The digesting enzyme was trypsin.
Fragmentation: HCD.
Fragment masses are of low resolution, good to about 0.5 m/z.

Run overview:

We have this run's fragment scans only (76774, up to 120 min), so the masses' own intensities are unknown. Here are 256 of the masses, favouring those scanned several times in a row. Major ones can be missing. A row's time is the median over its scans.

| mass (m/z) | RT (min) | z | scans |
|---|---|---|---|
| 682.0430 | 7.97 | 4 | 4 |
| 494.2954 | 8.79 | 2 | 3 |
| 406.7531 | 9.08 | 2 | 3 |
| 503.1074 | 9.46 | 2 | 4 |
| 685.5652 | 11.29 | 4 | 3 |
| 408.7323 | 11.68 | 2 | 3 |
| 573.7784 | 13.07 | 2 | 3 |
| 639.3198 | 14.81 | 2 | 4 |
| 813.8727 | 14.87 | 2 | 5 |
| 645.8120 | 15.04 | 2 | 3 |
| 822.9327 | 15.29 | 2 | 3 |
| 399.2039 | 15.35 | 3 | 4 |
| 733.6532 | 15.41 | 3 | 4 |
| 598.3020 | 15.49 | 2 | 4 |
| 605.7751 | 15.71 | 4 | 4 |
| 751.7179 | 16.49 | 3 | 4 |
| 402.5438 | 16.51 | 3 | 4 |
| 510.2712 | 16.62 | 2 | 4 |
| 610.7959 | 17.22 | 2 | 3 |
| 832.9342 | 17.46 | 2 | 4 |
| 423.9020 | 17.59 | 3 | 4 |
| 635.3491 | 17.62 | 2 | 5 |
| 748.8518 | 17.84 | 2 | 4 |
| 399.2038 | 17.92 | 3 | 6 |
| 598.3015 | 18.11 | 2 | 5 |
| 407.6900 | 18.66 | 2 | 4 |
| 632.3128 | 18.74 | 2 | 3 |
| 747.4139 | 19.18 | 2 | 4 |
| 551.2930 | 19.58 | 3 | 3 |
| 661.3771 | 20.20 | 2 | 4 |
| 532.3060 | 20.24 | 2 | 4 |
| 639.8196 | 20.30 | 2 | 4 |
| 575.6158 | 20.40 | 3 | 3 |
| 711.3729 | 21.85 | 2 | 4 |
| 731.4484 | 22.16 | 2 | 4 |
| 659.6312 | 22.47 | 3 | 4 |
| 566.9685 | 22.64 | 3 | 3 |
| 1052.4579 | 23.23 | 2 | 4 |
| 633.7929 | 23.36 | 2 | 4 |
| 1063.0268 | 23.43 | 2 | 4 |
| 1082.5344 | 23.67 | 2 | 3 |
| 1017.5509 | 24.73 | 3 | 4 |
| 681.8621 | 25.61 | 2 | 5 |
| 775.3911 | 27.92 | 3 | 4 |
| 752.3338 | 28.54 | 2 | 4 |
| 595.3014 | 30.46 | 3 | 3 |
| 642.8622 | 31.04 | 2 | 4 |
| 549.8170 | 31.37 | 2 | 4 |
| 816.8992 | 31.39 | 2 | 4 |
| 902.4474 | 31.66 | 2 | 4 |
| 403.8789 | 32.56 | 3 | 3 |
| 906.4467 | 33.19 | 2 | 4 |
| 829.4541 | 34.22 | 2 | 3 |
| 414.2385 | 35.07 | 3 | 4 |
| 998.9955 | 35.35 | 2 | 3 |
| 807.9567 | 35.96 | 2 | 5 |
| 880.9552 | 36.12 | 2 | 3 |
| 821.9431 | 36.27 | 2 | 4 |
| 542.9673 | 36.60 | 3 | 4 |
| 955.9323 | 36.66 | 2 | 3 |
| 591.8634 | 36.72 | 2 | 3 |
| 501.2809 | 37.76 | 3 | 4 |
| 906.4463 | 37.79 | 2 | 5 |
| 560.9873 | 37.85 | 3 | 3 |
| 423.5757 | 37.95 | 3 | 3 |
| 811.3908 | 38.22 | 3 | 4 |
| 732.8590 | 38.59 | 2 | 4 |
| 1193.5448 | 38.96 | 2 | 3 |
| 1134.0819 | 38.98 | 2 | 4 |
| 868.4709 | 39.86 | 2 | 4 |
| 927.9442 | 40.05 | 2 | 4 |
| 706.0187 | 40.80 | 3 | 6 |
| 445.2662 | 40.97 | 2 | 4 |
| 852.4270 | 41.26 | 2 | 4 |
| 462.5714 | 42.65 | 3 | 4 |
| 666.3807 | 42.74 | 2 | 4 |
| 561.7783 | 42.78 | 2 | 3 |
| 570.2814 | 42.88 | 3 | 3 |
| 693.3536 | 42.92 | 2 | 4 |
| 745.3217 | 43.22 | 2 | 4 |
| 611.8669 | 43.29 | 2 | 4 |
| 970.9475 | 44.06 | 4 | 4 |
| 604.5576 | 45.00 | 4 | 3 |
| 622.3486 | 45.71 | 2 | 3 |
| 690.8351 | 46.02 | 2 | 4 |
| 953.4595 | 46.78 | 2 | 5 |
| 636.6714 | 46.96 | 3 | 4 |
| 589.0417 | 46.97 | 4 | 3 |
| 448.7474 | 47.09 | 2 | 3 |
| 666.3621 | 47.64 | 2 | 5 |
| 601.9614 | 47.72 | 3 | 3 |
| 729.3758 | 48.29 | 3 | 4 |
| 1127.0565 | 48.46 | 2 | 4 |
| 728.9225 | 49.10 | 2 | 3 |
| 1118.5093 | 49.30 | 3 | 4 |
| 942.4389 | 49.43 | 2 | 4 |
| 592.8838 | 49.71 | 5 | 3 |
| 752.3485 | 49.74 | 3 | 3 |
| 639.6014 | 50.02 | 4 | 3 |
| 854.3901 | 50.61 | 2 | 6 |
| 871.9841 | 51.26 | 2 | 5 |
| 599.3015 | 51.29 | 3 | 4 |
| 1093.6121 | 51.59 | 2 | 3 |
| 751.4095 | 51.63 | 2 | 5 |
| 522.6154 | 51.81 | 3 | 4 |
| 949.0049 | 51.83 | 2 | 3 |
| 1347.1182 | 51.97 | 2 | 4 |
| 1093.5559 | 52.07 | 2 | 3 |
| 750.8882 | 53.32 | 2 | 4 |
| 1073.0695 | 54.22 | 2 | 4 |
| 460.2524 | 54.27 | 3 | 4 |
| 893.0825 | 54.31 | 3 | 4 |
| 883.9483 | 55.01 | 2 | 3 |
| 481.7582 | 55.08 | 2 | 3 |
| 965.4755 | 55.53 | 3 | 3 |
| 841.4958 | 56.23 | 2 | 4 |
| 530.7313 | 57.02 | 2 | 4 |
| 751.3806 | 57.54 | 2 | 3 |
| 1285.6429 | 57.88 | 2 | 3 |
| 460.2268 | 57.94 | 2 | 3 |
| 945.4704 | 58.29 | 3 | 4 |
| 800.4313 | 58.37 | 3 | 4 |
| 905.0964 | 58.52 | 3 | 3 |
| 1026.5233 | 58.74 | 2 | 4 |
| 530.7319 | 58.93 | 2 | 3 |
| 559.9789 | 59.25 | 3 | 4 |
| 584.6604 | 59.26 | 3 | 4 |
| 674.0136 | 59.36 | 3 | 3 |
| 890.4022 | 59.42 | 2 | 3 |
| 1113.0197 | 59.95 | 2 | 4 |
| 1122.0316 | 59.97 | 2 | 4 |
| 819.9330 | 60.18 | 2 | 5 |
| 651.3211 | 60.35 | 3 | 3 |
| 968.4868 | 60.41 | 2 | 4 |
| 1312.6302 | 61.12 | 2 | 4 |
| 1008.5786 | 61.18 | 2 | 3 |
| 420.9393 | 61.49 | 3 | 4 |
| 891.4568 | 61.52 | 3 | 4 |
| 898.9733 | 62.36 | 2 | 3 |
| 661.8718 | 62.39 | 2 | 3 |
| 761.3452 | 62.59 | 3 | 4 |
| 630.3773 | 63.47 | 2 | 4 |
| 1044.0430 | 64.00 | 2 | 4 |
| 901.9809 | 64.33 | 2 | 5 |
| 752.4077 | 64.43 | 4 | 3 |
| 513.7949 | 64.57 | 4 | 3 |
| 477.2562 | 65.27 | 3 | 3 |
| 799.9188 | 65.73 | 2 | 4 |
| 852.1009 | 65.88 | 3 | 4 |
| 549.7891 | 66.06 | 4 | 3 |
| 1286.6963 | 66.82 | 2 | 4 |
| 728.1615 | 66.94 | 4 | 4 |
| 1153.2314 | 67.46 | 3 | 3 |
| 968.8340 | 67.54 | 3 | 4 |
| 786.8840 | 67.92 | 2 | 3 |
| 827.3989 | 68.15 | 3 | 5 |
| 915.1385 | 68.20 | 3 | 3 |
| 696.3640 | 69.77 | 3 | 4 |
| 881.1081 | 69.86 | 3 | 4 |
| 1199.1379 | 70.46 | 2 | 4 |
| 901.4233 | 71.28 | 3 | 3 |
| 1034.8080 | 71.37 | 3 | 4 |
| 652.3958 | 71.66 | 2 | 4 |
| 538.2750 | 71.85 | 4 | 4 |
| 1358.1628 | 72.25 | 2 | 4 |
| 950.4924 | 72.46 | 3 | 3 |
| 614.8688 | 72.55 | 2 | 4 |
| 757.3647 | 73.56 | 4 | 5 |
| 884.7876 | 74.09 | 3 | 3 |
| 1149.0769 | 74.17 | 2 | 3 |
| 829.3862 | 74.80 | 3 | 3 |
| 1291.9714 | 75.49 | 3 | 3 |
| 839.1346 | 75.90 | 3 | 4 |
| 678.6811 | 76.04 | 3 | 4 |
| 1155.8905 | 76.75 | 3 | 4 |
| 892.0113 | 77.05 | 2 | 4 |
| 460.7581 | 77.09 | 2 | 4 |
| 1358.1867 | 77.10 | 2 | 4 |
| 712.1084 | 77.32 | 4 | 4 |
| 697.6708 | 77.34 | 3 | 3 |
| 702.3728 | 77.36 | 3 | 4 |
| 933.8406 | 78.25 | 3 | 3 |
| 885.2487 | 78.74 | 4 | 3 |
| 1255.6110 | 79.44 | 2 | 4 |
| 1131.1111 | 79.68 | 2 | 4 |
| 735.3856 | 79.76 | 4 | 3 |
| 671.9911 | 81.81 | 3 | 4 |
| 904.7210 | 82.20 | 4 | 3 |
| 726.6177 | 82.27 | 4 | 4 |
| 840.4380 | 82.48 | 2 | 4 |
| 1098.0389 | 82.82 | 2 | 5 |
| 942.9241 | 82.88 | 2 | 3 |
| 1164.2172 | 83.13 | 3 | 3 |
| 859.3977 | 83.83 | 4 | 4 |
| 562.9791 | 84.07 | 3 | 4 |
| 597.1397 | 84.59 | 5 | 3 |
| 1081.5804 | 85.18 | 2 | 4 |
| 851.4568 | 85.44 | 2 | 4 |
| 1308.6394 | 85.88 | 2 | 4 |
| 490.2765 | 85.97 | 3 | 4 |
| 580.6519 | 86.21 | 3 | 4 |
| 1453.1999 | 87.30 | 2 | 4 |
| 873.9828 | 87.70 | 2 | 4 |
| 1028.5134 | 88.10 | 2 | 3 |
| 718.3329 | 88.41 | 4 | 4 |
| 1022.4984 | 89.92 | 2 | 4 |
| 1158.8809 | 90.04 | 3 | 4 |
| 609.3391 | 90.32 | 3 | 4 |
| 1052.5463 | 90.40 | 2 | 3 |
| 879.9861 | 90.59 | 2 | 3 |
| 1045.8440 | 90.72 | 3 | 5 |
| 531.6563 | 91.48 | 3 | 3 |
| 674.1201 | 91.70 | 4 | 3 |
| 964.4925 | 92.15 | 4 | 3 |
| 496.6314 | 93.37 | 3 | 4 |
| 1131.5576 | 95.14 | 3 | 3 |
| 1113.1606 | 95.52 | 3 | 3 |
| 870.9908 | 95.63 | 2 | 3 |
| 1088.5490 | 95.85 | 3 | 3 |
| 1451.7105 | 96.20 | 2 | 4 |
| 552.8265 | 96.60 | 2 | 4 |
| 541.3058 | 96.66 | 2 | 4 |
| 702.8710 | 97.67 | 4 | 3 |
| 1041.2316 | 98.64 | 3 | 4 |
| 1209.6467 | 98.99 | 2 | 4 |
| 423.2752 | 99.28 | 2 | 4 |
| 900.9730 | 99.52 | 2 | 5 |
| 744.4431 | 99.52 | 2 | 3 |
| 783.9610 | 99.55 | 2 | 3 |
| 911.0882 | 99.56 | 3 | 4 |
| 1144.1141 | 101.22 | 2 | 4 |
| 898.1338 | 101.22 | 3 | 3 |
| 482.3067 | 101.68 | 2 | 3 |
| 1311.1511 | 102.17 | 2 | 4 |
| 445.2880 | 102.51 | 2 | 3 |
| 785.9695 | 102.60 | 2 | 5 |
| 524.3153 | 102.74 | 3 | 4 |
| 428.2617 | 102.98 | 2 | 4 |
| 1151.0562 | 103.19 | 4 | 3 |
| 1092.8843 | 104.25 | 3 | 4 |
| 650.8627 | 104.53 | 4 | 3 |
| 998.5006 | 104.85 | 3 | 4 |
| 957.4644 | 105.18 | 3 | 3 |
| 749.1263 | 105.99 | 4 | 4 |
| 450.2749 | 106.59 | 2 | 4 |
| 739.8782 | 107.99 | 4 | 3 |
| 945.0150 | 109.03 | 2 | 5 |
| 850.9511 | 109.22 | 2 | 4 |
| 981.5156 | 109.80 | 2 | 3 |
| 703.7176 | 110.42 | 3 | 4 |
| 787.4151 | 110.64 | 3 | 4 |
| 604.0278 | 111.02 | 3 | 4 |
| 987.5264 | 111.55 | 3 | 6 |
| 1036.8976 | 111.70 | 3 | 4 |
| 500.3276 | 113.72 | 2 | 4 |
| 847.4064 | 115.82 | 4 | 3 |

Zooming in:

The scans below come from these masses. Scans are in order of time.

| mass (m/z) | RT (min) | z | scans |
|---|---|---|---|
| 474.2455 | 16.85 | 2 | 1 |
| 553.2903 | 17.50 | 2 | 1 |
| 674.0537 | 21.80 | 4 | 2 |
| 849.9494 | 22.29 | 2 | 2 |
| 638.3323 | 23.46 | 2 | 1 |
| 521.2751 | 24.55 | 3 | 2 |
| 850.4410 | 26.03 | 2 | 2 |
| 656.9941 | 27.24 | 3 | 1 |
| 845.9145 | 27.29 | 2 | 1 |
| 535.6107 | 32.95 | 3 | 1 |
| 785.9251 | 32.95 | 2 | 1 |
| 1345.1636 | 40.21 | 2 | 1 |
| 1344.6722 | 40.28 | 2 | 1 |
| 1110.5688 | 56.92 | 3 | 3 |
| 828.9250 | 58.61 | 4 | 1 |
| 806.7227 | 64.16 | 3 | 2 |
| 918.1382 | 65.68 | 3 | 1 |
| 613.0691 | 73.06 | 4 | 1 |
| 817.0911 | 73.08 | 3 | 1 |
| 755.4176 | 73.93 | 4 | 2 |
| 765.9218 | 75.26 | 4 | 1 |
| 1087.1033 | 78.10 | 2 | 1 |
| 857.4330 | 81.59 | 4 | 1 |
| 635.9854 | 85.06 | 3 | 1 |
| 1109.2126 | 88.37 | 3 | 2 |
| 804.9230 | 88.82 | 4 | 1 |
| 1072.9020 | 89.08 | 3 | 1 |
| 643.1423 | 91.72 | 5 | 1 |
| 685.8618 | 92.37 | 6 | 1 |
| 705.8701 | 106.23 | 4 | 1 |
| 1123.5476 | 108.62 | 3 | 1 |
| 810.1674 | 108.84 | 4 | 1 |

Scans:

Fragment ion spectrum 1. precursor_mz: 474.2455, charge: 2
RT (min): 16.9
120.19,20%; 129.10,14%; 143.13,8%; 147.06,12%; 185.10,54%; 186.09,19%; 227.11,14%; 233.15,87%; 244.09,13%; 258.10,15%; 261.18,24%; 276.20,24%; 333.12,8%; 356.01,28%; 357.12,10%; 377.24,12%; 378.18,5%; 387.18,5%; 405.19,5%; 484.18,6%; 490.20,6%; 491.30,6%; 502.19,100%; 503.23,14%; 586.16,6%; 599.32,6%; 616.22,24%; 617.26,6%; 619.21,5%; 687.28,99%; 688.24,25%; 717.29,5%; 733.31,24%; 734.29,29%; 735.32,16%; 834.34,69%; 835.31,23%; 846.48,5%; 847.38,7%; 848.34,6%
Likeliest peptide: IFANPEEK, 99%
Fragment ions: 120.19 -> immonium F, 129.10 -> y1-H2O, 147.06 -> y1, 233.15 -> a2, 244.09 -> b2-NH3, 258.10 -> y2-H2O, 261.18 -> b2, 276.20 -> y2, 387.18 -> y3-H2O, 405.19 -> y3, 484.18 -> y4-H2O, 502.19 -> y4, 503.23 -> y4 13C, 599.32 -> y5-NH3, 616.22 -> y5, 617.26 -> y5 13C, 687.28 -> y6, 688.24 -> y6 13C, 834.34 -> y7, 835.31 -> y7 13C

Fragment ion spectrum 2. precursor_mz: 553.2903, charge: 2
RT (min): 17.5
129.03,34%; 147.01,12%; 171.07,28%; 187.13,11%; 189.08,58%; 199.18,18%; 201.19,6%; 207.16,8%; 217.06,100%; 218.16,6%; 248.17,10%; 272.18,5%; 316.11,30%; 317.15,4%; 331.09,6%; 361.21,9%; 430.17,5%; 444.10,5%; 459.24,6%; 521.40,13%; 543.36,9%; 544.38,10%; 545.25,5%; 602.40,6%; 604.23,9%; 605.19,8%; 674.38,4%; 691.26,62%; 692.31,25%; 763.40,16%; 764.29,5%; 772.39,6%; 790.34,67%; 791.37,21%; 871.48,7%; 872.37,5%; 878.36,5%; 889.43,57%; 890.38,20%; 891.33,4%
Likeliest peptide: SEVVSNELTK, 99%
Fragment ions: 129.03 -> y1-H2O, 147.01 -> y1, 189.08 -> a2, 217.06 -> b2, 248.17 -> y2, 316.11 -> b3, 361.21 -> y3, 544.38 -> parent-H2O^2, 604.23 -> y5, 674.38 -> y6-NH3, 691.26 -> y6, 692.31 -> y6 13C, 772.39 -> y7-H2O, 790.34 -> y7, 791.37 -> y7 13C, 871.48 -> y8-H2O, 889.43 -> y8, 890.38 -> y8 13C

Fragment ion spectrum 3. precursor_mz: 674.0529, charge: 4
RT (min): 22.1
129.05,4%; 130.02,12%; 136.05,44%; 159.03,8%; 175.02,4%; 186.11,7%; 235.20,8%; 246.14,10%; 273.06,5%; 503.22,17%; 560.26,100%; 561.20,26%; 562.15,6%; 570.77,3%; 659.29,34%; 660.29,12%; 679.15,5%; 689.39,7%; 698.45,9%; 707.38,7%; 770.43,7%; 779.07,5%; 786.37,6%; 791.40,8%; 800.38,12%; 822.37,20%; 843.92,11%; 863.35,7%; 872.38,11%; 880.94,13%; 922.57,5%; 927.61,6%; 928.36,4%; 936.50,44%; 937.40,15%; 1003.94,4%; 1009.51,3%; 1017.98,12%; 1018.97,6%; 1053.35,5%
Likeliest peptide: not identified

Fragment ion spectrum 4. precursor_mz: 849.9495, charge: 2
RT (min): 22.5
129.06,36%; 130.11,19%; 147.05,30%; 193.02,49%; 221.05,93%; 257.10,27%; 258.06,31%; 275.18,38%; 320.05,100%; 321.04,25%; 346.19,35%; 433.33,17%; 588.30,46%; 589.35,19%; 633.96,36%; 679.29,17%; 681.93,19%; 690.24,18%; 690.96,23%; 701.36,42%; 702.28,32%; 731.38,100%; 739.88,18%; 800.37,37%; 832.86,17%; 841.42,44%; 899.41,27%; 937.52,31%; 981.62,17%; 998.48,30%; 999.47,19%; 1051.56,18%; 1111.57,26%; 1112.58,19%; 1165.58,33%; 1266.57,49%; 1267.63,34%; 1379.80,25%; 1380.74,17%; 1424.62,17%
Likeliest peptide: GYVLTNNHVINQAQK, 99%
Fragment ions: 129.06 -> y1-H2O, 147.05 -> y1, 193.02 -> a2, 221.05 -> b2, 257.10 -> y2-H2O, 275.18 -> y2, 320.05 -> b3, 346.19 -> y3, 433.33 -> b4, 588.30 -> y5, 589.35 -> y5 13C, 633.96 -> y11^2, 690.24 -> y12^2, 701.36 -> y6, 739.88 -> y13^2, 800.37 -> y7, 899.41 -> b8, 937.52 -> y8, 998.48 -> b9, 999.47 -> b9 13C, 1051.56 -> y9, 1111.57 -> b10, 1112.58 -> b10 13C, 1165.58 -> y10, 1266.57 -> y11, 1267.63 -> y11 13C, 1379.80 -> y12, 1380.74 -> y12 13C, 1424.62 -> b13

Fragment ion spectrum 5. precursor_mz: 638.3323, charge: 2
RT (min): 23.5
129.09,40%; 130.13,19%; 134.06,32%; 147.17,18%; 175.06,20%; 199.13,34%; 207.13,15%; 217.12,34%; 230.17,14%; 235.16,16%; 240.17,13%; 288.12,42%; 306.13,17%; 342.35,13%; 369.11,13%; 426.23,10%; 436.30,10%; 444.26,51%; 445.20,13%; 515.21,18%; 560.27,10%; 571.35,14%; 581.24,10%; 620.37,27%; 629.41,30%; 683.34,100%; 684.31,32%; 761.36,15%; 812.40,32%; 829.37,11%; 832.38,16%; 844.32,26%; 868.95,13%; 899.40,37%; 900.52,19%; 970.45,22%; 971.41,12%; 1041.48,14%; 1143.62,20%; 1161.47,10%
Likeliest peptide: FSAASQ[+0.9840]PAAPVTK, 99%
Fragment ions: 129.09 -> y1-H2O, 147.17 -> y1, 207.13 -> a2, 217.12 -> b2-H2O, 230.17 -> y2-H2O, 235.16 -> b2, 288.12 -> b3-H2O, 306.13 -> b3, 342.35 -> y7^2, 426.23 -> y4-H2O, 436.30 -> a5, 444.26 -> y4, 445.20 -> y4 13C, 515.21 -> y5, 629.41 -> parent-H2O^2, 683.34 -> y7, 684.31 -> y7 13C, 761.36 -> b8, 812.40 -> y8, 832.38 -> b9, 899.40 -> y9, 900.52 -> y9 13C, 970.45 -> y10, 971.41 -> y10 13C, 1041.48 -> y11

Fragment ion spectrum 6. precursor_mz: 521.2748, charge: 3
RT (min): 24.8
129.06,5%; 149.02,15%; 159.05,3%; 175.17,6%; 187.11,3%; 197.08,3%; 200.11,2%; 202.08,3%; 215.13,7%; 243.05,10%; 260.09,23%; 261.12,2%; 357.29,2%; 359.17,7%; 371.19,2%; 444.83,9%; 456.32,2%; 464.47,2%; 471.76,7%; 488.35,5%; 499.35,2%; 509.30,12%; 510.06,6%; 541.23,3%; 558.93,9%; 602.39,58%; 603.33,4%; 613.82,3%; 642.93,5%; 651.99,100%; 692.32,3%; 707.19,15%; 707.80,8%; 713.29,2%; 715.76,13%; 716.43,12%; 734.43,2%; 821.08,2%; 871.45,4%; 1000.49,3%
Likeliest peptide: MQVSVETTQGLGRR, 99%
Fragment ions: 175.17 -> y1, 243.05 -> b2-NH3, 260.09 -> b2, 359.17 -> b3, 444.83 -> y8^2, 509.30 -> y9^2, 541.23 -> y5-NH3, 558.93 -> y10^2, 602.39 -> y11^2, 642.93 -> y12-H2O^2, 651.99 -> y12^2, 707.19 -> y13-H2O^2 or y13-NH3^2, 715.76 -> y13^2, 871.45 -> y8-NH3, 1000.49 -> y9-NH3

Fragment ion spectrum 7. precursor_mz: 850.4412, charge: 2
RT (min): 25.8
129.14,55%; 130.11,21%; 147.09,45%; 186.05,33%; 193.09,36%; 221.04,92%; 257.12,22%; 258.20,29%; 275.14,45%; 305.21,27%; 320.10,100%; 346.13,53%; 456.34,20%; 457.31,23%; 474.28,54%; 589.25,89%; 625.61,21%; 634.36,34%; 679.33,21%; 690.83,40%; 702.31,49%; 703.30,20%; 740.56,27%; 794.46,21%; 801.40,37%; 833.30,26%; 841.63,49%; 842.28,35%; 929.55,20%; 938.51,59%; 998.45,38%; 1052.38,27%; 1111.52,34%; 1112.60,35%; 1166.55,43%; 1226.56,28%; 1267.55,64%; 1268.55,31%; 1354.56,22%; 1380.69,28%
Against scan 4, this peptide measures about 0.98 Da heavier. Shared peaks include scan 4's b2, b3, b9, b10, y1, y2, y3 and y11^2.
Likeliest peptide: GYVLTNNHVIN[+0.9840]QAQK, 99%
Fragment ions: 129.14 -> y1-H2O, 147.09 -> y1, 193.09 -> a2, 221.04 -> b2, 257.12 -> y2-H2O, 275.14 -> y2, 320.10 -> b3, 346.13 -> y3, 456.34 -> y4-H2O, 474.28 -> y4, 589.25 -> y5, 634.36 -> y11^2, 690.83 -> y12^2, 702.31 -> y6, 703.30 -> y6 13C, 740.56 -> y13^2, 801.40 -> y7, 841.63 -> parent-H2O^2, 938.51 -> y8, 998.45 -> b9, 1052.38 -> y9, 1111.52 -> b10, 1166.55 -> y10, 1226.56 -> b11, 1267.55 -> y11, 1268.55 -> y11 13C, 1354.56 -> b12, 1380.69 -> y12

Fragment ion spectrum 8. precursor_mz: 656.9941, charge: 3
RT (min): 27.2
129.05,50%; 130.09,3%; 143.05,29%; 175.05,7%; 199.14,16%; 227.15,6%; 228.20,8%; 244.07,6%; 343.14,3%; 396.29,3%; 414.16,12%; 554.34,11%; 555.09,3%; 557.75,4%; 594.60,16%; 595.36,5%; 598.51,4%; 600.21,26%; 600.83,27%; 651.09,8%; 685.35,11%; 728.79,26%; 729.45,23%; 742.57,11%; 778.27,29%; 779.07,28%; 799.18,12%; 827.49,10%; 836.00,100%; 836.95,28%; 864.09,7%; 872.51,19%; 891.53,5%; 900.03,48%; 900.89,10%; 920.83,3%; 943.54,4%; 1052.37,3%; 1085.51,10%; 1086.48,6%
Likeliest peptide: GIKDVSFDRSGFQYHGR, 99%
Fragment ions: 143.05 -> a2, 175.05 -> y1, 396.29 -> b4-H2O, 414.16 -> b4, 554.34 -> y9^2, 557.75 -> y14^3, 600.21 -> b6, 651.09 -> parent-H2O^3, 685.35 -> y11^2, 728.79 -> y12^2, 778.27 -> y13^2, 836.00 -> y14^2, 900.03 -> y15^2

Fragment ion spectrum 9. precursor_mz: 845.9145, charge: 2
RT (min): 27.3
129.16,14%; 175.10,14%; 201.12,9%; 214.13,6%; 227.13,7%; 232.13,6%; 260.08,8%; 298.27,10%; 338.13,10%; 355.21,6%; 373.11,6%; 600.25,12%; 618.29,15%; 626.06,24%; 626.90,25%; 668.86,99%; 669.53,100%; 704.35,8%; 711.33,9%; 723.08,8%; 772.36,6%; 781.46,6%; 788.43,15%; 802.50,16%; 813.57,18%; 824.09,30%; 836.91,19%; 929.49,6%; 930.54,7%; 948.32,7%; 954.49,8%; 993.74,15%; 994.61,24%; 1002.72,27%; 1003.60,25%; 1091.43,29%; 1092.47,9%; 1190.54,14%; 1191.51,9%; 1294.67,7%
Likeliest peptide: DGSLKVHQDMELYR, 99%
Fragment ions: 175.10 -> y1, 232.13 -> a3, 260.08 -> b3, 338.13 -> y2, 355.21 -> b4-H2O, 373.11 -> b4, 600.25 -> b6, 711.33 -> y5, 788.43 -> y13^2, 836.91 -> parent-H2O^2, 954.49 -> y7, 1091.43 -> y8, 1092.47 -> y8 13C, 1190.54 -> y9, 1191.51 -> y9 13C

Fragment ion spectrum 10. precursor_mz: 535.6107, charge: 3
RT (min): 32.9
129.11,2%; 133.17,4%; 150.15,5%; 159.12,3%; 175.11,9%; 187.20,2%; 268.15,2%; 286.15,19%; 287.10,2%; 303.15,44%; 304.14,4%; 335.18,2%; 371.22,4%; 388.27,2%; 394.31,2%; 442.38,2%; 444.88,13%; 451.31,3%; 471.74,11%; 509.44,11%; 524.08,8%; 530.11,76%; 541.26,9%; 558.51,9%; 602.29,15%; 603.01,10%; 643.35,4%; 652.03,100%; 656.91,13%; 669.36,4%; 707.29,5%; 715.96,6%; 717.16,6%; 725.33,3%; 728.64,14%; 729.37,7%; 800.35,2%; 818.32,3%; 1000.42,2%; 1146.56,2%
Relative to scan 6, this peptide measures about 43.01 Da heavier. Recurring here: scan 6's y8^2, y9^2, y11^2 and y12^2. Shifted by that mass: scan 6's b2 to 303.15.
Likeliest peptide: [+43.0058]-MQVSVETTQGLGRR, 85%
Fragment ions: 175.11 -> y1 or b1, 286.15 -> b2-NH3, 303.15 -> b2, 371.22 -> y3-NH3, 388.27 -> y3, 394.31 -> y7^2, 444.88 -> y8^2, 451.31 -> b8-H2O^2, 471.74 -> y13-H2O^3, 509.44 -> y9^2, 524.08 -> b9^2, 541.26 -> y5-NH3, 558.51 -> y5, 602.29 -> y11^2, 652.03 -> y12^2, 669.36 -> y6-NH3, 800.35 -> b7-H2O, 818.32 -> b7

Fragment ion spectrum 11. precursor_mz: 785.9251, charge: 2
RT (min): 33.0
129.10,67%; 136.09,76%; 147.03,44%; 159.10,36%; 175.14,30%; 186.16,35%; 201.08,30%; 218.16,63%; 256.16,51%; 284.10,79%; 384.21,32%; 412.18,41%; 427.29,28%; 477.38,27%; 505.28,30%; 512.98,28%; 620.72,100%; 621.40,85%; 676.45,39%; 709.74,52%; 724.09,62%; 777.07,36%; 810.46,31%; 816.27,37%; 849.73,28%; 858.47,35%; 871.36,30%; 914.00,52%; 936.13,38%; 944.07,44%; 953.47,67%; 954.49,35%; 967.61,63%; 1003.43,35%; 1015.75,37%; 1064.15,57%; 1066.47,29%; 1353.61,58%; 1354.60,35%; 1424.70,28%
Likeliest peptide: RNIPETLELSAEAK, 90%
Fragment ions: 129.10 -> a1, 147.03 -> y1, 218.16 -> y2, 384.21 -> b3, 477.38 -> b8^2, 505.28 -> y5, 777.07 -> parent-H2O^2, 953.47 -> b8, 954.49 -> b8 13C, 1066.47 -> b9, 1353.61 -> b12, 1354.60 -> b12 13C, 1424.70 -> b13

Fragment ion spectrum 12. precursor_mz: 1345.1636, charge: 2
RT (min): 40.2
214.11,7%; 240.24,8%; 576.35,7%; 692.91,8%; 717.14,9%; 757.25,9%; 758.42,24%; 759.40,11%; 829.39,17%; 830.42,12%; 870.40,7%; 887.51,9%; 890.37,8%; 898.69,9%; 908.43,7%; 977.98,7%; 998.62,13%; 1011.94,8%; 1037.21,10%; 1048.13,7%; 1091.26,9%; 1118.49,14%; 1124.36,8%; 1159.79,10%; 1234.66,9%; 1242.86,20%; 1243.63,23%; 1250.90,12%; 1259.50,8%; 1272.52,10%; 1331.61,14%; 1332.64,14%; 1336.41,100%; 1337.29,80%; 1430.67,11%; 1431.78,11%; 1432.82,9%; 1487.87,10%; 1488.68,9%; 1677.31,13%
Likeliest peptide: QLEQEQMKQ[+0.9840]DVPSFRPGDTVEVK, 30% or QLEQEQ[+0.9840]MKQDVPSFRPGDTVEVK, 20% or QLEQ[+0.9840]EQMKQDVPSFRPGDTVEVK, 20% or Q[+0.9840]LEQEQMKQDVPSFRPGDTVEVK, 10%
Fragment ions, taking the likeliest candidate: 214.11 -> a2, 870.40 -> b7-NH3, 887.51 -> b7, 998.62 -> b8-NH3, 1234.66 -> y11, 1259.50 -> b10, 1331.61 -> y12, 1332.64 -> y12 13C, 1336.41 -> parent-H2O^2, 1430.67 -> y13, 1431.78 -> y13 13C

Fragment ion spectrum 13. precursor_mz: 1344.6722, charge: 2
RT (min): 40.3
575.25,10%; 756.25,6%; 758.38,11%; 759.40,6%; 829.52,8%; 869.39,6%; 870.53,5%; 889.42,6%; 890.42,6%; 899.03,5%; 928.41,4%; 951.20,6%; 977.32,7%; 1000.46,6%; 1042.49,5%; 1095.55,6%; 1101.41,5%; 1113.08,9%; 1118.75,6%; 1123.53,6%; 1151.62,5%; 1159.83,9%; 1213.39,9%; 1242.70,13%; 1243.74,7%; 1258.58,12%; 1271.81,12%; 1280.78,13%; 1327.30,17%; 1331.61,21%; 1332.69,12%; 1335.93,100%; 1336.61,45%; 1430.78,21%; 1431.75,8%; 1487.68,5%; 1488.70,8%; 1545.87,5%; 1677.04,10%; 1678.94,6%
Likeliest peptide: QLEQEQMKQDVPSFRPGDTVEVK, 90%
Fragment ions: 575.25 -> y5, 756.25 -> b6, 869.39 -> b7-H2O, 1000.46 -> y9, 1095.55 -> y19^2, 1159.83 -> y20^2, 1258.58 -> b10, 1271.81 -> b22^2 or y22-H2O^2, 1280.78 -> y22^2, 1331.61 -> y12, 1332.69 -> y12 13C, 1335.93 -> parent-H2O^2, 1336.61 -> parent-NH3^2, 1430.78 -> y13, 1431.75 -> y13 13C, 1545.87 -> y14

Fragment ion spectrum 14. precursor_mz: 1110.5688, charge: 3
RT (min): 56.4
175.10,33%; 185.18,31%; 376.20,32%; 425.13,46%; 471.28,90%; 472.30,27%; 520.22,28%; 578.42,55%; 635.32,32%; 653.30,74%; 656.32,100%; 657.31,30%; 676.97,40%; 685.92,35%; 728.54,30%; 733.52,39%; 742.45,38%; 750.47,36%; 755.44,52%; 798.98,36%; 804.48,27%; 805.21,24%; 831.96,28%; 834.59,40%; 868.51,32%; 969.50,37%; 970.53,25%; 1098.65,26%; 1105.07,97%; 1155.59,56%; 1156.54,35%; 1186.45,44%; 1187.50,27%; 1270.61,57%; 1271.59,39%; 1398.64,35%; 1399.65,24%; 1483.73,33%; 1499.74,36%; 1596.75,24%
Likeliest peptide: VLENAEGDRTTPSIIAYTQDGETLVGQPAKR, 99%
Fragment ions: 175.10 -> y1, 185.18 -> a2, 471.28 -> y4, 472.30 -> y4 13C, 578.42 -> y11^2, 656.32 -> y6 or b6, 685.92 -> b13^2, 742.45 -> b14^2, 750.47 -> y14^2, 755.44 -> y7, 798.98 -> b15^2, 831.96 -> y15^2, 834.59 -> b16^2, 868.51 -> y8, 969.50 -> y9, 970.53 -> y9 13C, 1098.65 -> y10, 1155.59 -> y11, 1156.54 -> y11 13C, 1186.45 -> b11, 1187.50 -> b11 13C, 1270.61 -> y12, 1271.59 -> y12 13C, 1398.64 -> y13, 1399.65 -> y13 13C, 1483.73 -> b14, 1499.74 -> y14, 1596.75 -> b15

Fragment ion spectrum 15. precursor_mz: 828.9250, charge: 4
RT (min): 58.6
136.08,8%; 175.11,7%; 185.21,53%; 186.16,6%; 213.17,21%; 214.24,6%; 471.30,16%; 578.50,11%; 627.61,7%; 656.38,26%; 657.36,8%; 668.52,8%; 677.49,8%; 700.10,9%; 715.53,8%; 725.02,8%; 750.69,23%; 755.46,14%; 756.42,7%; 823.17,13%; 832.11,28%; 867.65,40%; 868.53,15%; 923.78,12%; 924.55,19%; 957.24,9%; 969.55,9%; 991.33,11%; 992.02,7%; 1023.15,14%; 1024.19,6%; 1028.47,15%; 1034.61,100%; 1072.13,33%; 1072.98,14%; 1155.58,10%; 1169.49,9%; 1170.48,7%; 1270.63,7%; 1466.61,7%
Against scan 14, the neutral mass is about 17.01 Da lighter. Shared peaks include that scan's y7, y8, y9, y11, y11^2, y12, y14^2 and y15^2. Moved by the same mass: scan 14's b11 to 1169.49, b14 to 1466.61.
Likeliest peptide: VLEN[-17.0265]AEGDRTTPSIIAYTQDGETLVGQPAKR, 65%
Fragment ions: 136.08 -> immonium Y, 175.11 -> y1, 185.21 -> a2, 213.17 -> b2, 471.30 -> y4, 578.50 -> y11^2, 656.38 -> y6, 657.36 -> y6 13C, 700.10 -> y13^2, 715.53 -> y20^3, 750.69 -> y14^2, 755.46 -> y7, 756.42 -> y7 13C, 823.17 -> y15-H2O^2, 832.11 -> y15^2, 867.65 -> y16^2, 868.53 -> y8, 923.78 -> y17^2, 969.55 -> y9, 991.33 -> y28^3, 1028.47 -> y29-H2O^3 or y29-NH3^3, 1034.61 -> y29^3, 1072.13 -> y30^3, 1155.58 -> y11, 1169.49 -> b11, 1170.48 -> b11 13C, 1270.63 -> y12, 1466.61 -> b14

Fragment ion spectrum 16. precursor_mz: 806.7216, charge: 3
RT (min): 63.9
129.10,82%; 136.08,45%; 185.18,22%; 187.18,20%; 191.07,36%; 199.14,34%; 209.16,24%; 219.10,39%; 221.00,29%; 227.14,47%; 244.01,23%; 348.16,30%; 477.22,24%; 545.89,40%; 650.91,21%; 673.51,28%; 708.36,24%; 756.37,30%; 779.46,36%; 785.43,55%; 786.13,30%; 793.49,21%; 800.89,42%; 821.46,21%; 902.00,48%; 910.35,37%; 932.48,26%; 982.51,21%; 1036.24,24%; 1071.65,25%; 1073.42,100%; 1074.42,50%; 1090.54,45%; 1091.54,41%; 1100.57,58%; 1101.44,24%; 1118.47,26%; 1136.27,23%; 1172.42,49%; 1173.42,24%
Likeliest peptide: M[+15.9949]ASELLDVQDKVYTRDLFGSD, 90%
Fragment ions: 136.08 -> immonium Y, 191.07 -> a2, 219.10 -> b2, 221.00 -> y2, 650.91 -> y11^2, 673.51 -> b12^2, 708.36 -> y12^2, 800.89 -> parent-H2O^3, 910.35 -> y8, 1073.42 -> y9, 1074.42 -> y9 13C, 1100.57 -> y19^2, 1118.47 -> b10, 1136.27 -> y20^2, 1172.42 -> y10, 1173.42 -> y10 13C

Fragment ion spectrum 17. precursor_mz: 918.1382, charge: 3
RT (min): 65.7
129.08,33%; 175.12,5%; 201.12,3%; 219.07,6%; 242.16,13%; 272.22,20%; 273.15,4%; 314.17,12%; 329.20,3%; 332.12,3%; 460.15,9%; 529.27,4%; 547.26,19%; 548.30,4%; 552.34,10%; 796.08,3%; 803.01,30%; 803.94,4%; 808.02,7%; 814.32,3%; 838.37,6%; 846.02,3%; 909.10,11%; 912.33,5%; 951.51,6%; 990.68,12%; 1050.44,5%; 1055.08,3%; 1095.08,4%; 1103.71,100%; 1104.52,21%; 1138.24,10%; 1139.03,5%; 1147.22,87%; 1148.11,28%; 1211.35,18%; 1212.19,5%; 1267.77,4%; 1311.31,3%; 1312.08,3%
Likeliest peptide: MSLKSPEYPDGRDIIVIGNDITYR, 99%
Fragment ions: 175.12 -> y1, 201.12 -> b2-H2O, 219.07 -> b2, 314.17 -> b3-H2O, 332.12 -> b3, 460.15 -> b4, 529.27 -> b5-H2O, 547.26 -> b5, 548.30 -> b5 13C, 552.34 -> y4, 803.01 -> y14^2, 808.02 -> y21^3, 838.37 -> y7, 909.10 -> y16^2, 912.33 -> parent-H2O^3, 951.51 -> y8, 990.68 -> y17^2, 1050.44 -> y9, 1055.08 -> y18^2, 1103.71 -> y19^2, 1138.24 -> y20-H2O^2, 1147.22 -> y20^2, 1211.35 -> y21^2, 1267.77 -> y22^2, 1311.31 -> y23^2

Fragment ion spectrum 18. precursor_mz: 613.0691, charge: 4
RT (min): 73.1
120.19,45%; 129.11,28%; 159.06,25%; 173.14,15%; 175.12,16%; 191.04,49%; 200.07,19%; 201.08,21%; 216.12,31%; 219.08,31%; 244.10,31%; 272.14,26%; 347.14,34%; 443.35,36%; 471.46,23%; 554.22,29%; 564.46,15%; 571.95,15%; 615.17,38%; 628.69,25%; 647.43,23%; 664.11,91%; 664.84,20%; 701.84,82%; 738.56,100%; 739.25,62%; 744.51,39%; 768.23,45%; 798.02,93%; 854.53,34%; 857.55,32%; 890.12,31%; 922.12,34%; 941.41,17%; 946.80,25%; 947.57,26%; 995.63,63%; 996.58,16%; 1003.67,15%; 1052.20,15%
Likeliest peptide: NEAELNALWDSKVKFDELSLK, 99%
Fragment ions: 120.19 -> immonium F, 129.11 -> y1-H2O, 159.06 -> immonium W, 216.12 -> a2, 244.10 -> b2, 347.14 -> y3, 647.43 -> y11^2, 664.11 -> b17^3, 701.84 -> b18^3, 798.02 -> y13^2, 854.53 -> y14^2, 890.12 -> y15^2, 922.12 -> b16-H2O^2, 946.80 -> y16^2, 995.63 -> b17^2, 1003.67 -> y17^2, 1052.20 -> b18^2

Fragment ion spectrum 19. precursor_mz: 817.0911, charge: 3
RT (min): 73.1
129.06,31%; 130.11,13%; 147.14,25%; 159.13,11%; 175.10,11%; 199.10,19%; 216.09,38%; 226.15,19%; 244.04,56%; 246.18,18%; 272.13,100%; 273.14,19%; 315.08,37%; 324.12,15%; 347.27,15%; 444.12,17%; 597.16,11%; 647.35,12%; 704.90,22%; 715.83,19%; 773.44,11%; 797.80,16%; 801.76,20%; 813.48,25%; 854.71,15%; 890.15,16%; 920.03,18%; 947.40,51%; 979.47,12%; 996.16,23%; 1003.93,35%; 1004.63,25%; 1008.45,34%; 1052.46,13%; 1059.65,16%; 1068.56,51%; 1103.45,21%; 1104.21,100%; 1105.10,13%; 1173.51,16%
Same neutral mass as scan 18, at another charge and at about the same time. Recurring here: scan 18's b2, b18^2, y3, y11^2, y13^2, y14^2, y15^2 and y17^2.
Likeliest peptide: NEAELNALWDSKVKFDELSLK, 99%
Fragment ions: 129.06 -> y1-H2O, 147.14 -> y1, 159.13 -> immonium W, 216.09 -> a2, 226.15 -> b2-H2O, 244.04 -> b2, 315.08 -> b3, 347.27 -> y3, 444.12 -> b4, 647.35 -> y11^2, 704.90 -> y12^2, 797.80 -> y13^2, 854.71 -> y14^2, 890.15 -> y15^2, 947.40 -> y16^2, 979.47 -> y8, 1003.93 -> y17^2, 1052.46 -> b18^2, 1068.56 -> y18^2, 1103.45 -> y19^2

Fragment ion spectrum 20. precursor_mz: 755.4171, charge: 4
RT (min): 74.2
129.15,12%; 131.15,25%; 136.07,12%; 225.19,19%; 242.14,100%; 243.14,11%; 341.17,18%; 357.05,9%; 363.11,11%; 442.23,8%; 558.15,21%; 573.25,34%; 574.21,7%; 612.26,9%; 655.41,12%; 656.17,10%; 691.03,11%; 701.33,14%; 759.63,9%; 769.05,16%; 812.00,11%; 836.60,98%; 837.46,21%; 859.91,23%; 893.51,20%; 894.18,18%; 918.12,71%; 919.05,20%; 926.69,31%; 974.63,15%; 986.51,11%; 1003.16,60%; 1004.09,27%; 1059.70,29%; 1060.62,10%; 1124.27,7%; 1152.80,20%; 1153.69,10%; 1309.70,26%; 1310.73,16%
Likeliest peptide: IQVTGSEGELGIYPGHAPLLTAIKPGMIR, 99%
Fragment ions: 136.07 -> immonium Y, 242.14 -> b2, 341.17 -> b3, 442.23 -> b4, 573.25 -> y5, 574.21 -> y5 13C, 612.26 -> y17^3, 655.41 -> y12^2, 691.03 -> y13^2, 701.33 -> y6, 759.63 -> y14^2, 769.05 -> y22^3, 812.00 -> y23^3, 836.60 -> y16^2, 859.91 -> y25^3, 893.51 -> y26^3, 918.12 -> y17^2, 926.69 -> y27^3, 974.63 -> y18^2, 986.51 -> y9, 1003.16 -> y19^2, 1059.70 -> y20^2, 1124.27 -> y21^2, 1152.80 -> y22^2, 1309.70 -> y12, 1310.73 -> y12 13C

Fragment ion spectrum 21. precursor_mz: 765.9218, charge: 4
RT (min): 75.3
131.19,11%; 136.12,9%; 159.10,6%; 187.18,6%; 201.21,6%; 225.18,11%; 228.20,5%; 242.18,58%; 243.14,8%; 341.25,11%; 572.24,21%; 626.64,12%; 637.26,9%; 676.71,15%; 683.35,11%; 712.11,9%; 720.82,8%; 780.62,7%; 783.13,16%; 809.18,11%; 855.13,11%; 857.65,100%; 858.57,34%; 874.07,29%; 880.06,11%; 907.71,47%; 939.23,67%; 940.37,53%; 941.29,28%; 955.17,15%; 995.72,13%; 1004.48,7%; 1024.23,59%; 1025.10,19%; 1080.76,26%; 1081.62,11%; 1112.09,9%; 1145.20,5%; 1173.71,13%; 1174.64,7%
Likeliest peptide: IQVTGSEGELGIYPGHAPLLTAIK[+42.0106]PGMIR, 35%
Fragment ions: 136.12 -> immonium Y, 225.18 -> b2-NH3, 242.18 -> b2, 341.25 -> b3, 572.24 -> y16^3, 626.64 -> y17^3, 676.71 -> y12^2, 683.35 -> y19^3, 712.11 -> y13^2, 720.82 -> y20^3, 780.62 -> y14^2, 783.13 -> y22^3, 809.18 -> y15^2, 855.13 -> y24^3 or b17^2, 857.65 -> y16^2, 874.07 -> y25^3, 907.71 -> y26^3, 939.23 -> y17^2, 995.72 -> y18^2, 1024.23 -> y19^2, 1080.76 -> y20^2, 1145.20 -> y21^2, 1173.71 -> y22^2

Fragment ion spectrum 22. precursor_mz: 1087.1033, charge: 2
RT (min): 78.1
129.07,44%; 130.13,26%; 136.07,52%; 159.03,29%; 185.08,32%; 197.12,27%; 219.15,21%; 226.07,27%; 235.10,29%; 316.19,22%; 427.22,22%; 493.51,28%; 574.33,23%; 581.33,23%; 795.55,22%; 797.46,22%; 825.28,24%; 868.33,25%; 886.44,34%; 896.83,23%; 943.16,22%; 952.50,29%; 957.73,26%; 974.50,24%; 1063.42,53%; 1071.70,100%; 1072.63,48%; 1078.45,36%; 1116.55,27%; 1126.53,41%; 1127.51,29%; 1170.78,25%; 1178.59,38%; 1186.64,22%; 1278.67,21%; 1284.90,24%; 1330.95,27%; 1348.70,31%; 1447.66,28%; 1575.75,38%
Likeliest peptide: GVLTNLGAVAVDTGIFTGRSPK, 90%
Fragment ions: 129.07 -> a2, 226.07 -> y2-H2O, 581.33 -> b6-NH3, 797.46 -> a9, 825.28 -> b9, 868.33 -> a10, 952.50 -> y19^2, 1063.42 -> y10, 1078.45 -> parent-H2O^2, 1178.59 -> y11, 1348.70 -> y13, 1447.66 -> y14, 1575.75 -> y16

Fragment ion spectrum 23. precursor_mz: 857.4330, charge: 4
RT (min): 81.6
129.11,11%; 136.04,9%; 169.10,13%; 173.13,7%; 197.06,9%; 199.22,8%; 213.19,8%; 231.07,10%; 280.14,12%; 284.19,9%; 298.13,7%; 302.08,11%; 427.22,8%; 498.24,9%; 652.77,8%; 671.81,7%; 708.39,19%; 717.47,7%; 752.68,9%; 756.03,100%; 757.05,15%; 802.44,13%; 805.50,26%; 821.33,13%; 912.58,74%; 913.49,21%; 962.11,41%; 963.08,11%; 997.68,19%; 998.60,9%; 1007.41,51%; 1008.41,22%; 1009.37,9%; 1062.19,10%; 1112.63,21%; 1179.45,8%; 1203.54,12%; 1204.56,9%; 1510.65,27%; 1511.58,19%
Likeliest peptide: KTAEDYLGEPVTEAVITVPAYFN[+0.9840]DAQRQATK, 55% or KTAEDYLGEPVTEAVITVPAYFNDAQ[+0.9840]RQATK, 15% or KTAEDYLGEPVTEAVITVPAYFNDAQRQ[+0.9840]ATK, 10%
Fragment ions, taking the likeliest candidate: 129.11 -> y1-H2O, 136.04 -> immonium Y, 231.07 -> y2-NH3, 284.19 -> b3-NH3, 302.08 -> y3-NH3 or y5^2, 652.77 -> b12^2, 671.81 -> y11^2, 717.47 -> b13^2, 752.68 -> b14^2, 756.03 -> y13^2, 802.44 -> y7, 805.50 -> y14^2, 821.33 -> b7, 912.58 -> y16^2, 962.11 -> y17^2, 997.68 -> y18^2, 1007.41 -> b9, 1008.41 -> b9 13C, 1062.19 -> y19^2, 1112.63 -> y20^2, 1179.45 -> y10, 1203.54 -> b11, 1204.56 -> b11 13C, 1510.65 -> y13, 1511.58 -> y13 13C

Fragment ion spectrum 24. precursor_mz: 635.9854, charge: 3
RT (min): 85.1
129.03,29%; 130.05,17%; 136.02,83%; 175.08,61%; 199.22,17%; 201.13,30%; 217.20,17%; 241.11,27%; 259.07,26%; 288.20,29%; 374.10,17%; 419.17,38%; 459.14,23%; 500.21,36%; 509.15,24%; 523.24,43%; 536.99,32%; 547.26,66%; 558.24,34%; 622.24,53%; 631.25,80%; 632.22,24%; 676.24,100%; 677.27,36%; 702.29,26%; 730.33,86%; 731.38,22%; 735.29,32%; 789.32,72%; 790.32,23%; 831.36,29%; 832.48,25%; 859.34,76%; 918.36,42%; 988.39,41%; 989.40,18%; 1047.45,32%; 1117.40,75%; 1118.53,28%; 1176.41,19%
Likeliest peptide: [+42.0106]-KLSEMVEEELEQMIR, 30% or K[+42.0106]LSEMVEEELEQMIR, 5%
Fragment ions, taking the likeliest candidate: 175.08 -> y1, 288.20 -> y2, 419.17 -> y3, 500.21 -> b4, 547.26 -> y4, 631.25 -> b5, 632.22 -> b5 13C, 676.24 -> y5, 677.27 -> y5 13C, 702.29 -> a6, 730.33 -> b6, 731.38 -> b6 13C, 735.29 -> b12-H2O^2, 789.32 -> y6, 790.32 -> y6 13C, 831.36 -> a7, 859.34 -> b7, 918.36 -> y7, 988.39 -> b8, 989.40 -> b8 13C, 1047.45 -> y8, 1117.40 -> b9, 1118.53 -> b9 13C, 1176.41 -> y9

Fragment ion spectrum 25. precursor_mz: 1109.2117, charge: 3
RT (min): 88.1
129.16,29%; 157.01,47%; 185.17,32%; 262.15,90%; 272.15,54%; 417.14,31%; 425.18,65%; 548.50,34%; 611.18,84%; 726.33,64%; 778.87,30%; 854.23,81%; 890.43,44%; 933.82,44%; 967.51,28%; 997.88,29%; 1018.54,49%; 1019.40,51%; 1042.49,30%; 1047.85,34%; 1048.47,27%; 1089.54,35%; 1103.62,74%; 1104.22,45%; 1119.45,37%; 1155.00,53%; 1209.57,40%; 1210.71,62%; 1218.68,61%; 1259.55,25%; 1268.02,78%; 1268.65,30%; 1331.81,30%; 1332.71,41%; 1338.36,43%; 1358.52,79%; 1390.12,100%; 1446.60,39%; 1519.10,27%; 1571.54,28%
Likeliest peptide: LASYLDKVQALEEANNDLENKIQDWYDK, 99%
Fragment ions: 129.16 -> y1-H2O, 157.01 -> a2, 185.17 -> b2, 262.15 -> y2, 272.15 -> b3, 417.14 -> b4-H2O, 425.18 -> y3, 611.18 -> y4, 726.33 -> y5, 854.23 -> y6, 890.43 -> b8, 933.82 -> y15^2, 967.51 -> y7, 997.88 -> y16^2, 1018.54 -> b9, 1047.85 -> y26^3, 1089.54 -> b10, 1119.45 -> y18^2, 1155.00 -> y19^2, 1209.57 -> y9, 1218.68 -> y20^2, 1259.55 -> y21-NH3^2 or y21-H2O^2, 1268.02 -> y21^2, 1331.81 -> b12, 1358.52 -> b24^2, 1390.12 -> y23^2, 1446.60 -> y24^2, 1519.10 -> y25-H2O^2 or y25-NH3^2, 1571.54 -> y26^2

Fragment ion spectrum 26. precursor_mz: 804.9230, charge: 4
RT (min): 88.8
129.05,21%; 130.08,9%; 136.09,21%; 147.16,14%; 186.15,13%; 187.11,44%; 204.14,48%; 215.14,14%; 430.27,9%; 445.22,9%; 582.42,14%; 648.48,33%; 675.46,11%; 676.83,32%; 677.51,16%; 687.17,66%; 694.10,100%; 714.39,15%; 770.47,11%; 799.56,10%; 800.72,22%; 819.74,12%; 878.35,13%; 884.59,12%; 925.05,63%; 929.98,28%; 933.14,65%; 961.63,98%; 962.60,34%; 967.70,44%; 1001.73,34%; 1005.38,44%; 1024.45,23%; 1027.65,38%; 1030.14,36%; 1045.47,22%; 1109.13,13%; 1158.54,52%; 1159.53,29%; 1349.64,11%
Likeliest peptide: TIDDPRFSIIHGPFSALGEYVAERDLIGK, 99%
Fragment ions: 129.05 -> y1-H2O, 136.09 -> immonium Y, 147.16 -> y1, 186.15 -> y2-H2O, 187.11 -> a2, 204.14 -> y2, 215.14 -> b2, 430.27 -> y4, 445.22 -> b4, 582.42 -> y10^2, 648.48 -> b11^2, 675.46 -> y12^2, 676.83 -> b12^2, 687.17 -> y19^3, 800.72 -> parent-H2O^4, 878.35 -> b16^2, 884.59 -> y16^2, 925.05 -> y25^3, 929.98 -> b25^3, 933.14 -> y17^2, 961.63 -> y18^2, 967.70 -> b26^3, 1001.73 -> y27^3, 1005.38 -> b27^3, 1024.45 -> b28^3, 1027.65 -> b19^2, 1030.14 -> y19^2, 1045.47 -> b9, 1109.13 -> b20^2, 1158.54 -> b10 or b21^2, 1349.64 -> y12

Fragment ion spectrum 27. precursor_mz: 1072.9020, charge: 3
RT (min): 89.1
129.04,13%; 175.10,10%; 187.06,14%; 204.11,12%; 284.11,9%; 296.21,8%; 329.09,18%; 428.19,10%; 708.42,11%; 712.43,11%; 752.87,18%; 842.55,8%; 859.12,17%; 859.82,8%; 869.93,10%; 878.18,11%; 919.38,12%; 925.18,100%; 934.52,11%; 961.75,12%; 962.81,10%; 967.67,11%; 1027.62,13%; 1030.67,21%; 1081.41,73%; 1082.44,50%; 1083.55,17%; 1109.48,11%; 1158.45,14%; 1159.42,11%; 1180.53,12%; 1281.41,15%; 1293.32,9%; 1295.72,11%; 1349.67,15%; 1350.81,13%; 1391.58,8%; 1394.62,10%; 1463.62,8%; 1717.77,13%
Same neutral mass as scan 26, at another charge and at about the same time. Shared peaks include that scan's b16^2, b20^2, b26^3, y2, y12, y18^2 and y25^3.
Likeliest peptide: TIDDPRFSIIHGPFSALGEYVAERDLIGK, 90%
Fragment ions: 129.04 -> y1-H2O, 187.06 -> a2 or y2-NH3, 204.11 -> y2, 842.55 -> b15^2, 878.18 -> b16^2, 925.18 -> y25^3, 934.52 -> b17^2, 961.75 -> y18^2, 967.67 -> b26^3, 1027.62 -> b19^2 or b9-H2O, 1109.48 -> b20^2, 1158.45 -> b10 or b21^2, 1295.72 -> b11, 1349.67 -> y12, 1350.81 -> y12 13C, 1394.62 -> b25^2

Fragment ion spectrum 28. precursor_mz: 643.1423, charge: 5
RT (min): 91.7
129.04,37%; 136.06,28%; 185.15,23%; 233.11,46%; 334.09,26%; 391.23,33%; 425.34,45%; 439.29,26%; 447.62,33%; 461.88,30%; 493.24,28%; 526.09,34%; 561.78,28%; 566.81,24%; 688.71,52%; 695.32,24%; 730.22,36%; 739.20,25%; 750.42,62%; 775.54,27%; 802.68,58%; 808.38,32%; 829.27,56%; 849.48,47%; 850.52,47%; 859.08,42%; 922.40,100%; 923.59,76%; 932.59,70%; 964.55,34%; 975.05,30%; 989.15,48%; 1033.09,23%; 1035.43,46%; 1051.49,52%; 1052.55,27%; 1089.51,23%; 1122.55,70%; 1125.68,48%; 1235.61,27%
Likeliest peptide: IFDRYLNLLDYSHNVLLASDVEQFAKK, 99%
Fragment ions: 129.04 -> y1-H2O, 136.06 -> immonium Y, 233.11 -> a2, 425.34 -> y7^2, 461.88 -> b7^2, 493.24 -> y4, 561.78 -> y10^2, 688.71 -> y18^3, 695.32 -> b5, 750.42 -> y6, 808.38 -> b6, 849.48 -> y7, 922.40 -> b7, 932.59 -> b15^2, 964.55 -> y8, 975.05 -> y17^2, 989.15 -> b16^2, 1035.43 -> b8, 1051.49 -> y9, 1052.55 -> y9 13C, 1089.51 -> y19^2, 1122.55 -> y10, 1235.61 -> y11

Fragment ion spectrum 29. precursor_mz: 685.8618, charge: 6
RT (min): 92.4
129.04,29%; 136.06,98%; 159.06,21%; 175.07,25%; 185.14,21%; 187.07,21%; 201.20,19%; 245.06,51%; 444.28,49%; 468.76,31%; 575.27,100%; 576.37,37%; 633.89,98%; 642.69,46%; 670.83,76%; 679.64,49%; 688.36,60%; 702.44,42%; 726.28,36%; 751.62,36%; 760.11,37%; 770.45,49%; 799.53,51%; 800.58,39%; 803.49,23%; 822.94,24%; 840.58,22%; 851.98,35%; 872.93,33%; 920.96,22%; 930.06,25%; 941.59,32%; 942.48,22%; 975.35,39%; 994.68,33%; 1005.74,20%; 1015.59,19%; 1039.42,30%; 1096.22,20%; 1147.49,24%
Likeliest peptide: VFRNETLDATHLAEFHQIEGVIADHGLTLGHLMGVLR, 99%
Fragment ions: 175.07 -> y1, 444.28 -> y4, 575.27 -> y5, 576.37 -> y5 13C, 642.69 -> b11^2, 688.36 -> y6, 751.62 -> b19^3, 760.11 -> y14^2, 770.45 -> b20^3, 799.53 -> b14^2, 803.49 -> b21^3, 851.98 -> y16^2, 872.93 -> b15^2, 920.96 -> y18-H2O^2, 930.06 -> y18^2, 941.59 -> b16^2, 975.35 -> b8, 994.68 -> y19^2, 1005.74 -> b17^2 or b27^3, 1039.42 -> b28^3, 1096.22 -> b30^3, 1147.49 -> b10

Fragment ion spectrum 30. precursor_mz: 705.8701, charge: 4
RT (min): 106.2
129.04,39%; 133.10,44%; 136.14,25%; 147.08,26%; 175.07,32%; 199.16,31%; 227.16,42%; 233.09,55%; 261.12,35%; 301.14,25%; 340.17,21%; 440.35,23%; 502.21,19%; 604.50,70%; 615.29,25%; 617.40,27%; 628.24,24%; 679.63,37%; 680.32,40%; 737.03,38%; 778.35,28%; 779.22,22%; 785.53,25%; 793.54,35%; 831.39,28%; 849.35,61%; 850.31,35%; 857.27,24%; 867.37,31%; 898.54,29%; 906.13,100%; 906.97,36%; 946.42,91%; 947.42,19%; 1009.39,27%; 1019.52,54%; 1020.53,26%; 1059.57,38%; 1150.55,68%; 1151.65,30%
Likeliest peptide: none found

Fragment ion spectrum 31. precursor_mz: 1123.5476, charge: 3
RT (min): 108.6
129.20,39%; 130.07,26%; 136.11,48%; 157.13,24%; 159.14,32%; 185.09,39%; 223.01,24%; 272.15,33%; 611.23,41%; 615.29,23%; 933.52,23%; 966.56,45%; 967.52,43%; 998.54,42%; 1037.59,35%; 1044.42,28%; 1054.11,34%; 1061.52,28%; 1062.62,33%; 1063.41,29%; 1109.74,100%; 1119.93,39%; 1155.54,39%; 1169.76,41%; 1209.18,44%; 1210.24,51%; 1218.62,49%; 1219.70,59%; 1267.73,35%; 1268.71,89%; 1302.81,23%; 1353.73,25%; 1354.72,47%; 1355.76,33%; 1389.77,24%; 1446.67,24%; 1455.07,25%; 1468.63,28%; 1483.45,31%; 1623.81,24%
Likeliest peptide: LASYLDK[+43.0058]VQALEEANNDLENKIQDWYDK, 35%
Fragment ions: 136.11 -> immonium Y, 157.13 -> a2, 159.14 -> immonium W, 185.09 -> b2, 272.15 -> b3, 611.23 -> y4, 933.52 -> b8 or y15^2, 1044.42 -> b9-NH3, 1061.52 -> b9, 1062.62 -> y17^2, 1218.62 -> y20^2, 1353.73 -> y22^2

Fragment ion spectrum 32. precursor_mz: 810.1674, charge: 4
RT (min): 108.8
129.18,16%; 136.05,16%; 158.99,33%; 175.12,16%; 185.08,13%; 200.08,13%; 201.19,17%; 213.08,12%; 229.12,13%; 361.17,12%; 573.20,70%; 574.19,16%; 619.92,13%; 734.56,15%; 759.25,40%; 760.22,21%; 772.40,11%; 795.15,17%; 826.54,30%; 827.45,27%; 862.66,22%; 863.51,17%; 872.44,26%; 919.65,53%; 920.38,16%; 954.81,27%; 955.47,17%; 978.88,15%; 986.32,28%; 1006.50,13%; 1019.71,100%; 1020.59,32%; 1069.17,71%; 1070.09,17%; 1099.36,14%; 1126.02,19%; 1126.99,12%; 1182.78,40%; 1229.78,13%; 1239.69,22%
Likeliest peptide: LENLRDRLIDQGDDAIAEVLNLWPDADR via the M+2 peak, 98%
Fragment ions: 158.99 -> immonium W, 175.12 -> y1, 361.17 -> y3, 573.20 -> y5, 574.19 -> y5 13C, 619.92 -> b10^2, 759.25 -> y6, 760.22 -> y6 13C, 826.54 -> b22^3, 872.44 -> y7, 919.65 -> b16^2, 955.47 -> b17^2, 986.32 -> y8, 1019.71 -> b18^2, 1069.17 -> b19^2, 1099.36 -> y9, 1126.02 -> b20^2, 1182.78 -> b21^2

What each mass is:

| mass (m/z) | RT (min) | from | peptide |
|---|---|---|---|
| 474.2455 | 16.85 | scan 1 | IFANPEEK |
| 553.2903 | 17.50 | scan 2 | SEVVSNELTK |
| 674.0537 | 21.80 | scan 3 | unknown |
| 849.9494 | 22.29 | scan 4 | GYVLTNNHVINQAQK |
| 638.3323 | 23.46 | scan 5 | FSAASQ[+0.9840]PAAPVTK |
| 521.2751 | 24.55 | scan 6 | MQVSVETTQGLGRR |
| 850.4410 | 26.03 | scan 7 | GYVLTNNHVIN[+0.9840]QAQK |
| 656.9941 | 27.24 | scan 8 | GIKDVSFDRSGFQYHGR |
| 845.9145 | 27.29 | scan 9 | DGSLKVHQDMELYR |
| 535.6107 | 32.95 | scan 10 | [+43.0058]-MQVSVETTQGLGRR |
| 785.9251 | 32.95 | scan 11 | RNIPETLELSAEAK |
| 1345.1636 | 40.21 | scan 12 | QLEQEQMKQ[+0.9840]DVPSFRPGDTVEVK (site uncertain) |
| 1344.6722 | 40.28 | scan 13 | QLEQEQMKQDVPSFRPGDTVEVK |
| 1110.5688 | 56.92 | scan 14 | VLENAEGDRTTPSIIAYTQDGETLVGQPAKR |
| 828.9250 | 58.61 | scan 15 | VLEN[-17.0265]AEGDRTTPSIIAYTQDGETLVGQPAKR (uncertain) |
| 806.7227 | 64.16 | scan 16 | M[+15.9949]ASELLDVQDKVYTRDLFGSD |
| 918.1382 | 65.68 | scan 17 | MSLKSPEYPDGRDIIVIGNDITYR |
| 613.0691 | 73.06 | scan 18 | NEAELNALWDSKVKFDELSLK |
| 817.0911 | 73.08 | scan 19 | NEAELNALWDSKVKFDELSLK |
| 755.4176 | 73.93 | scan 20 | IQVTGSEGELGIYPGHAPLLTAIKPGMIR |
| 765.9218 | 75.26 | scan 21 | IQVTGSEGELGIYPGHAPLLTAIK[+42.0106]PGMIR (only a guess) |
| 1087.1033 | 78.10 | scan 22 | GVLTNLGAVAVDTGIFTGRSPK |
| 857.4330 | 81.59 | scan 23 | KTAEDYLGEPVTEAVITVPAYFN[+0.9840]DAQRQATK (site uncertain) |
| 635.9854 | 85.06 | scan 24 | [+42.0106]-KLSEMVEEELEQMIR (only a guess) |
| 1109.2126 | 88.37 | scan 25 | LASYLDKVQALEEANNDLENKIQDWYDK |
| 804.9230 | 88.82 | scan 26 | TIDDPRFSIIHGPFSALGEYVAERDLIGK |
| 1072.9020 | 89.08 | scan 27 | TIDDPRFSIIHGPFSALGEYVAERDLIGK |
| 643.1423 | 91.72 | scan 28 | IFDRYLNLLDYSHNVLLASDVEQFAKK |
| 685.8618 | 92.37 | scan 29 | VFRNETLDATHLAEFHQIEGVIADHGLTLGHLMGVLR |
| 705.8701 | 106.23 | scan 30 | unknown |
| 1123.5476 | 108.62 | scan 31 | LASYLDK[+43.0058]VQALEEANNDLENKIQDWYDK (only a guess) |
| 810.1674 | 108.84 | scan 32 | LENLRDRLIDQGDDAIAEVLNLWPDADR via the M+2 peak |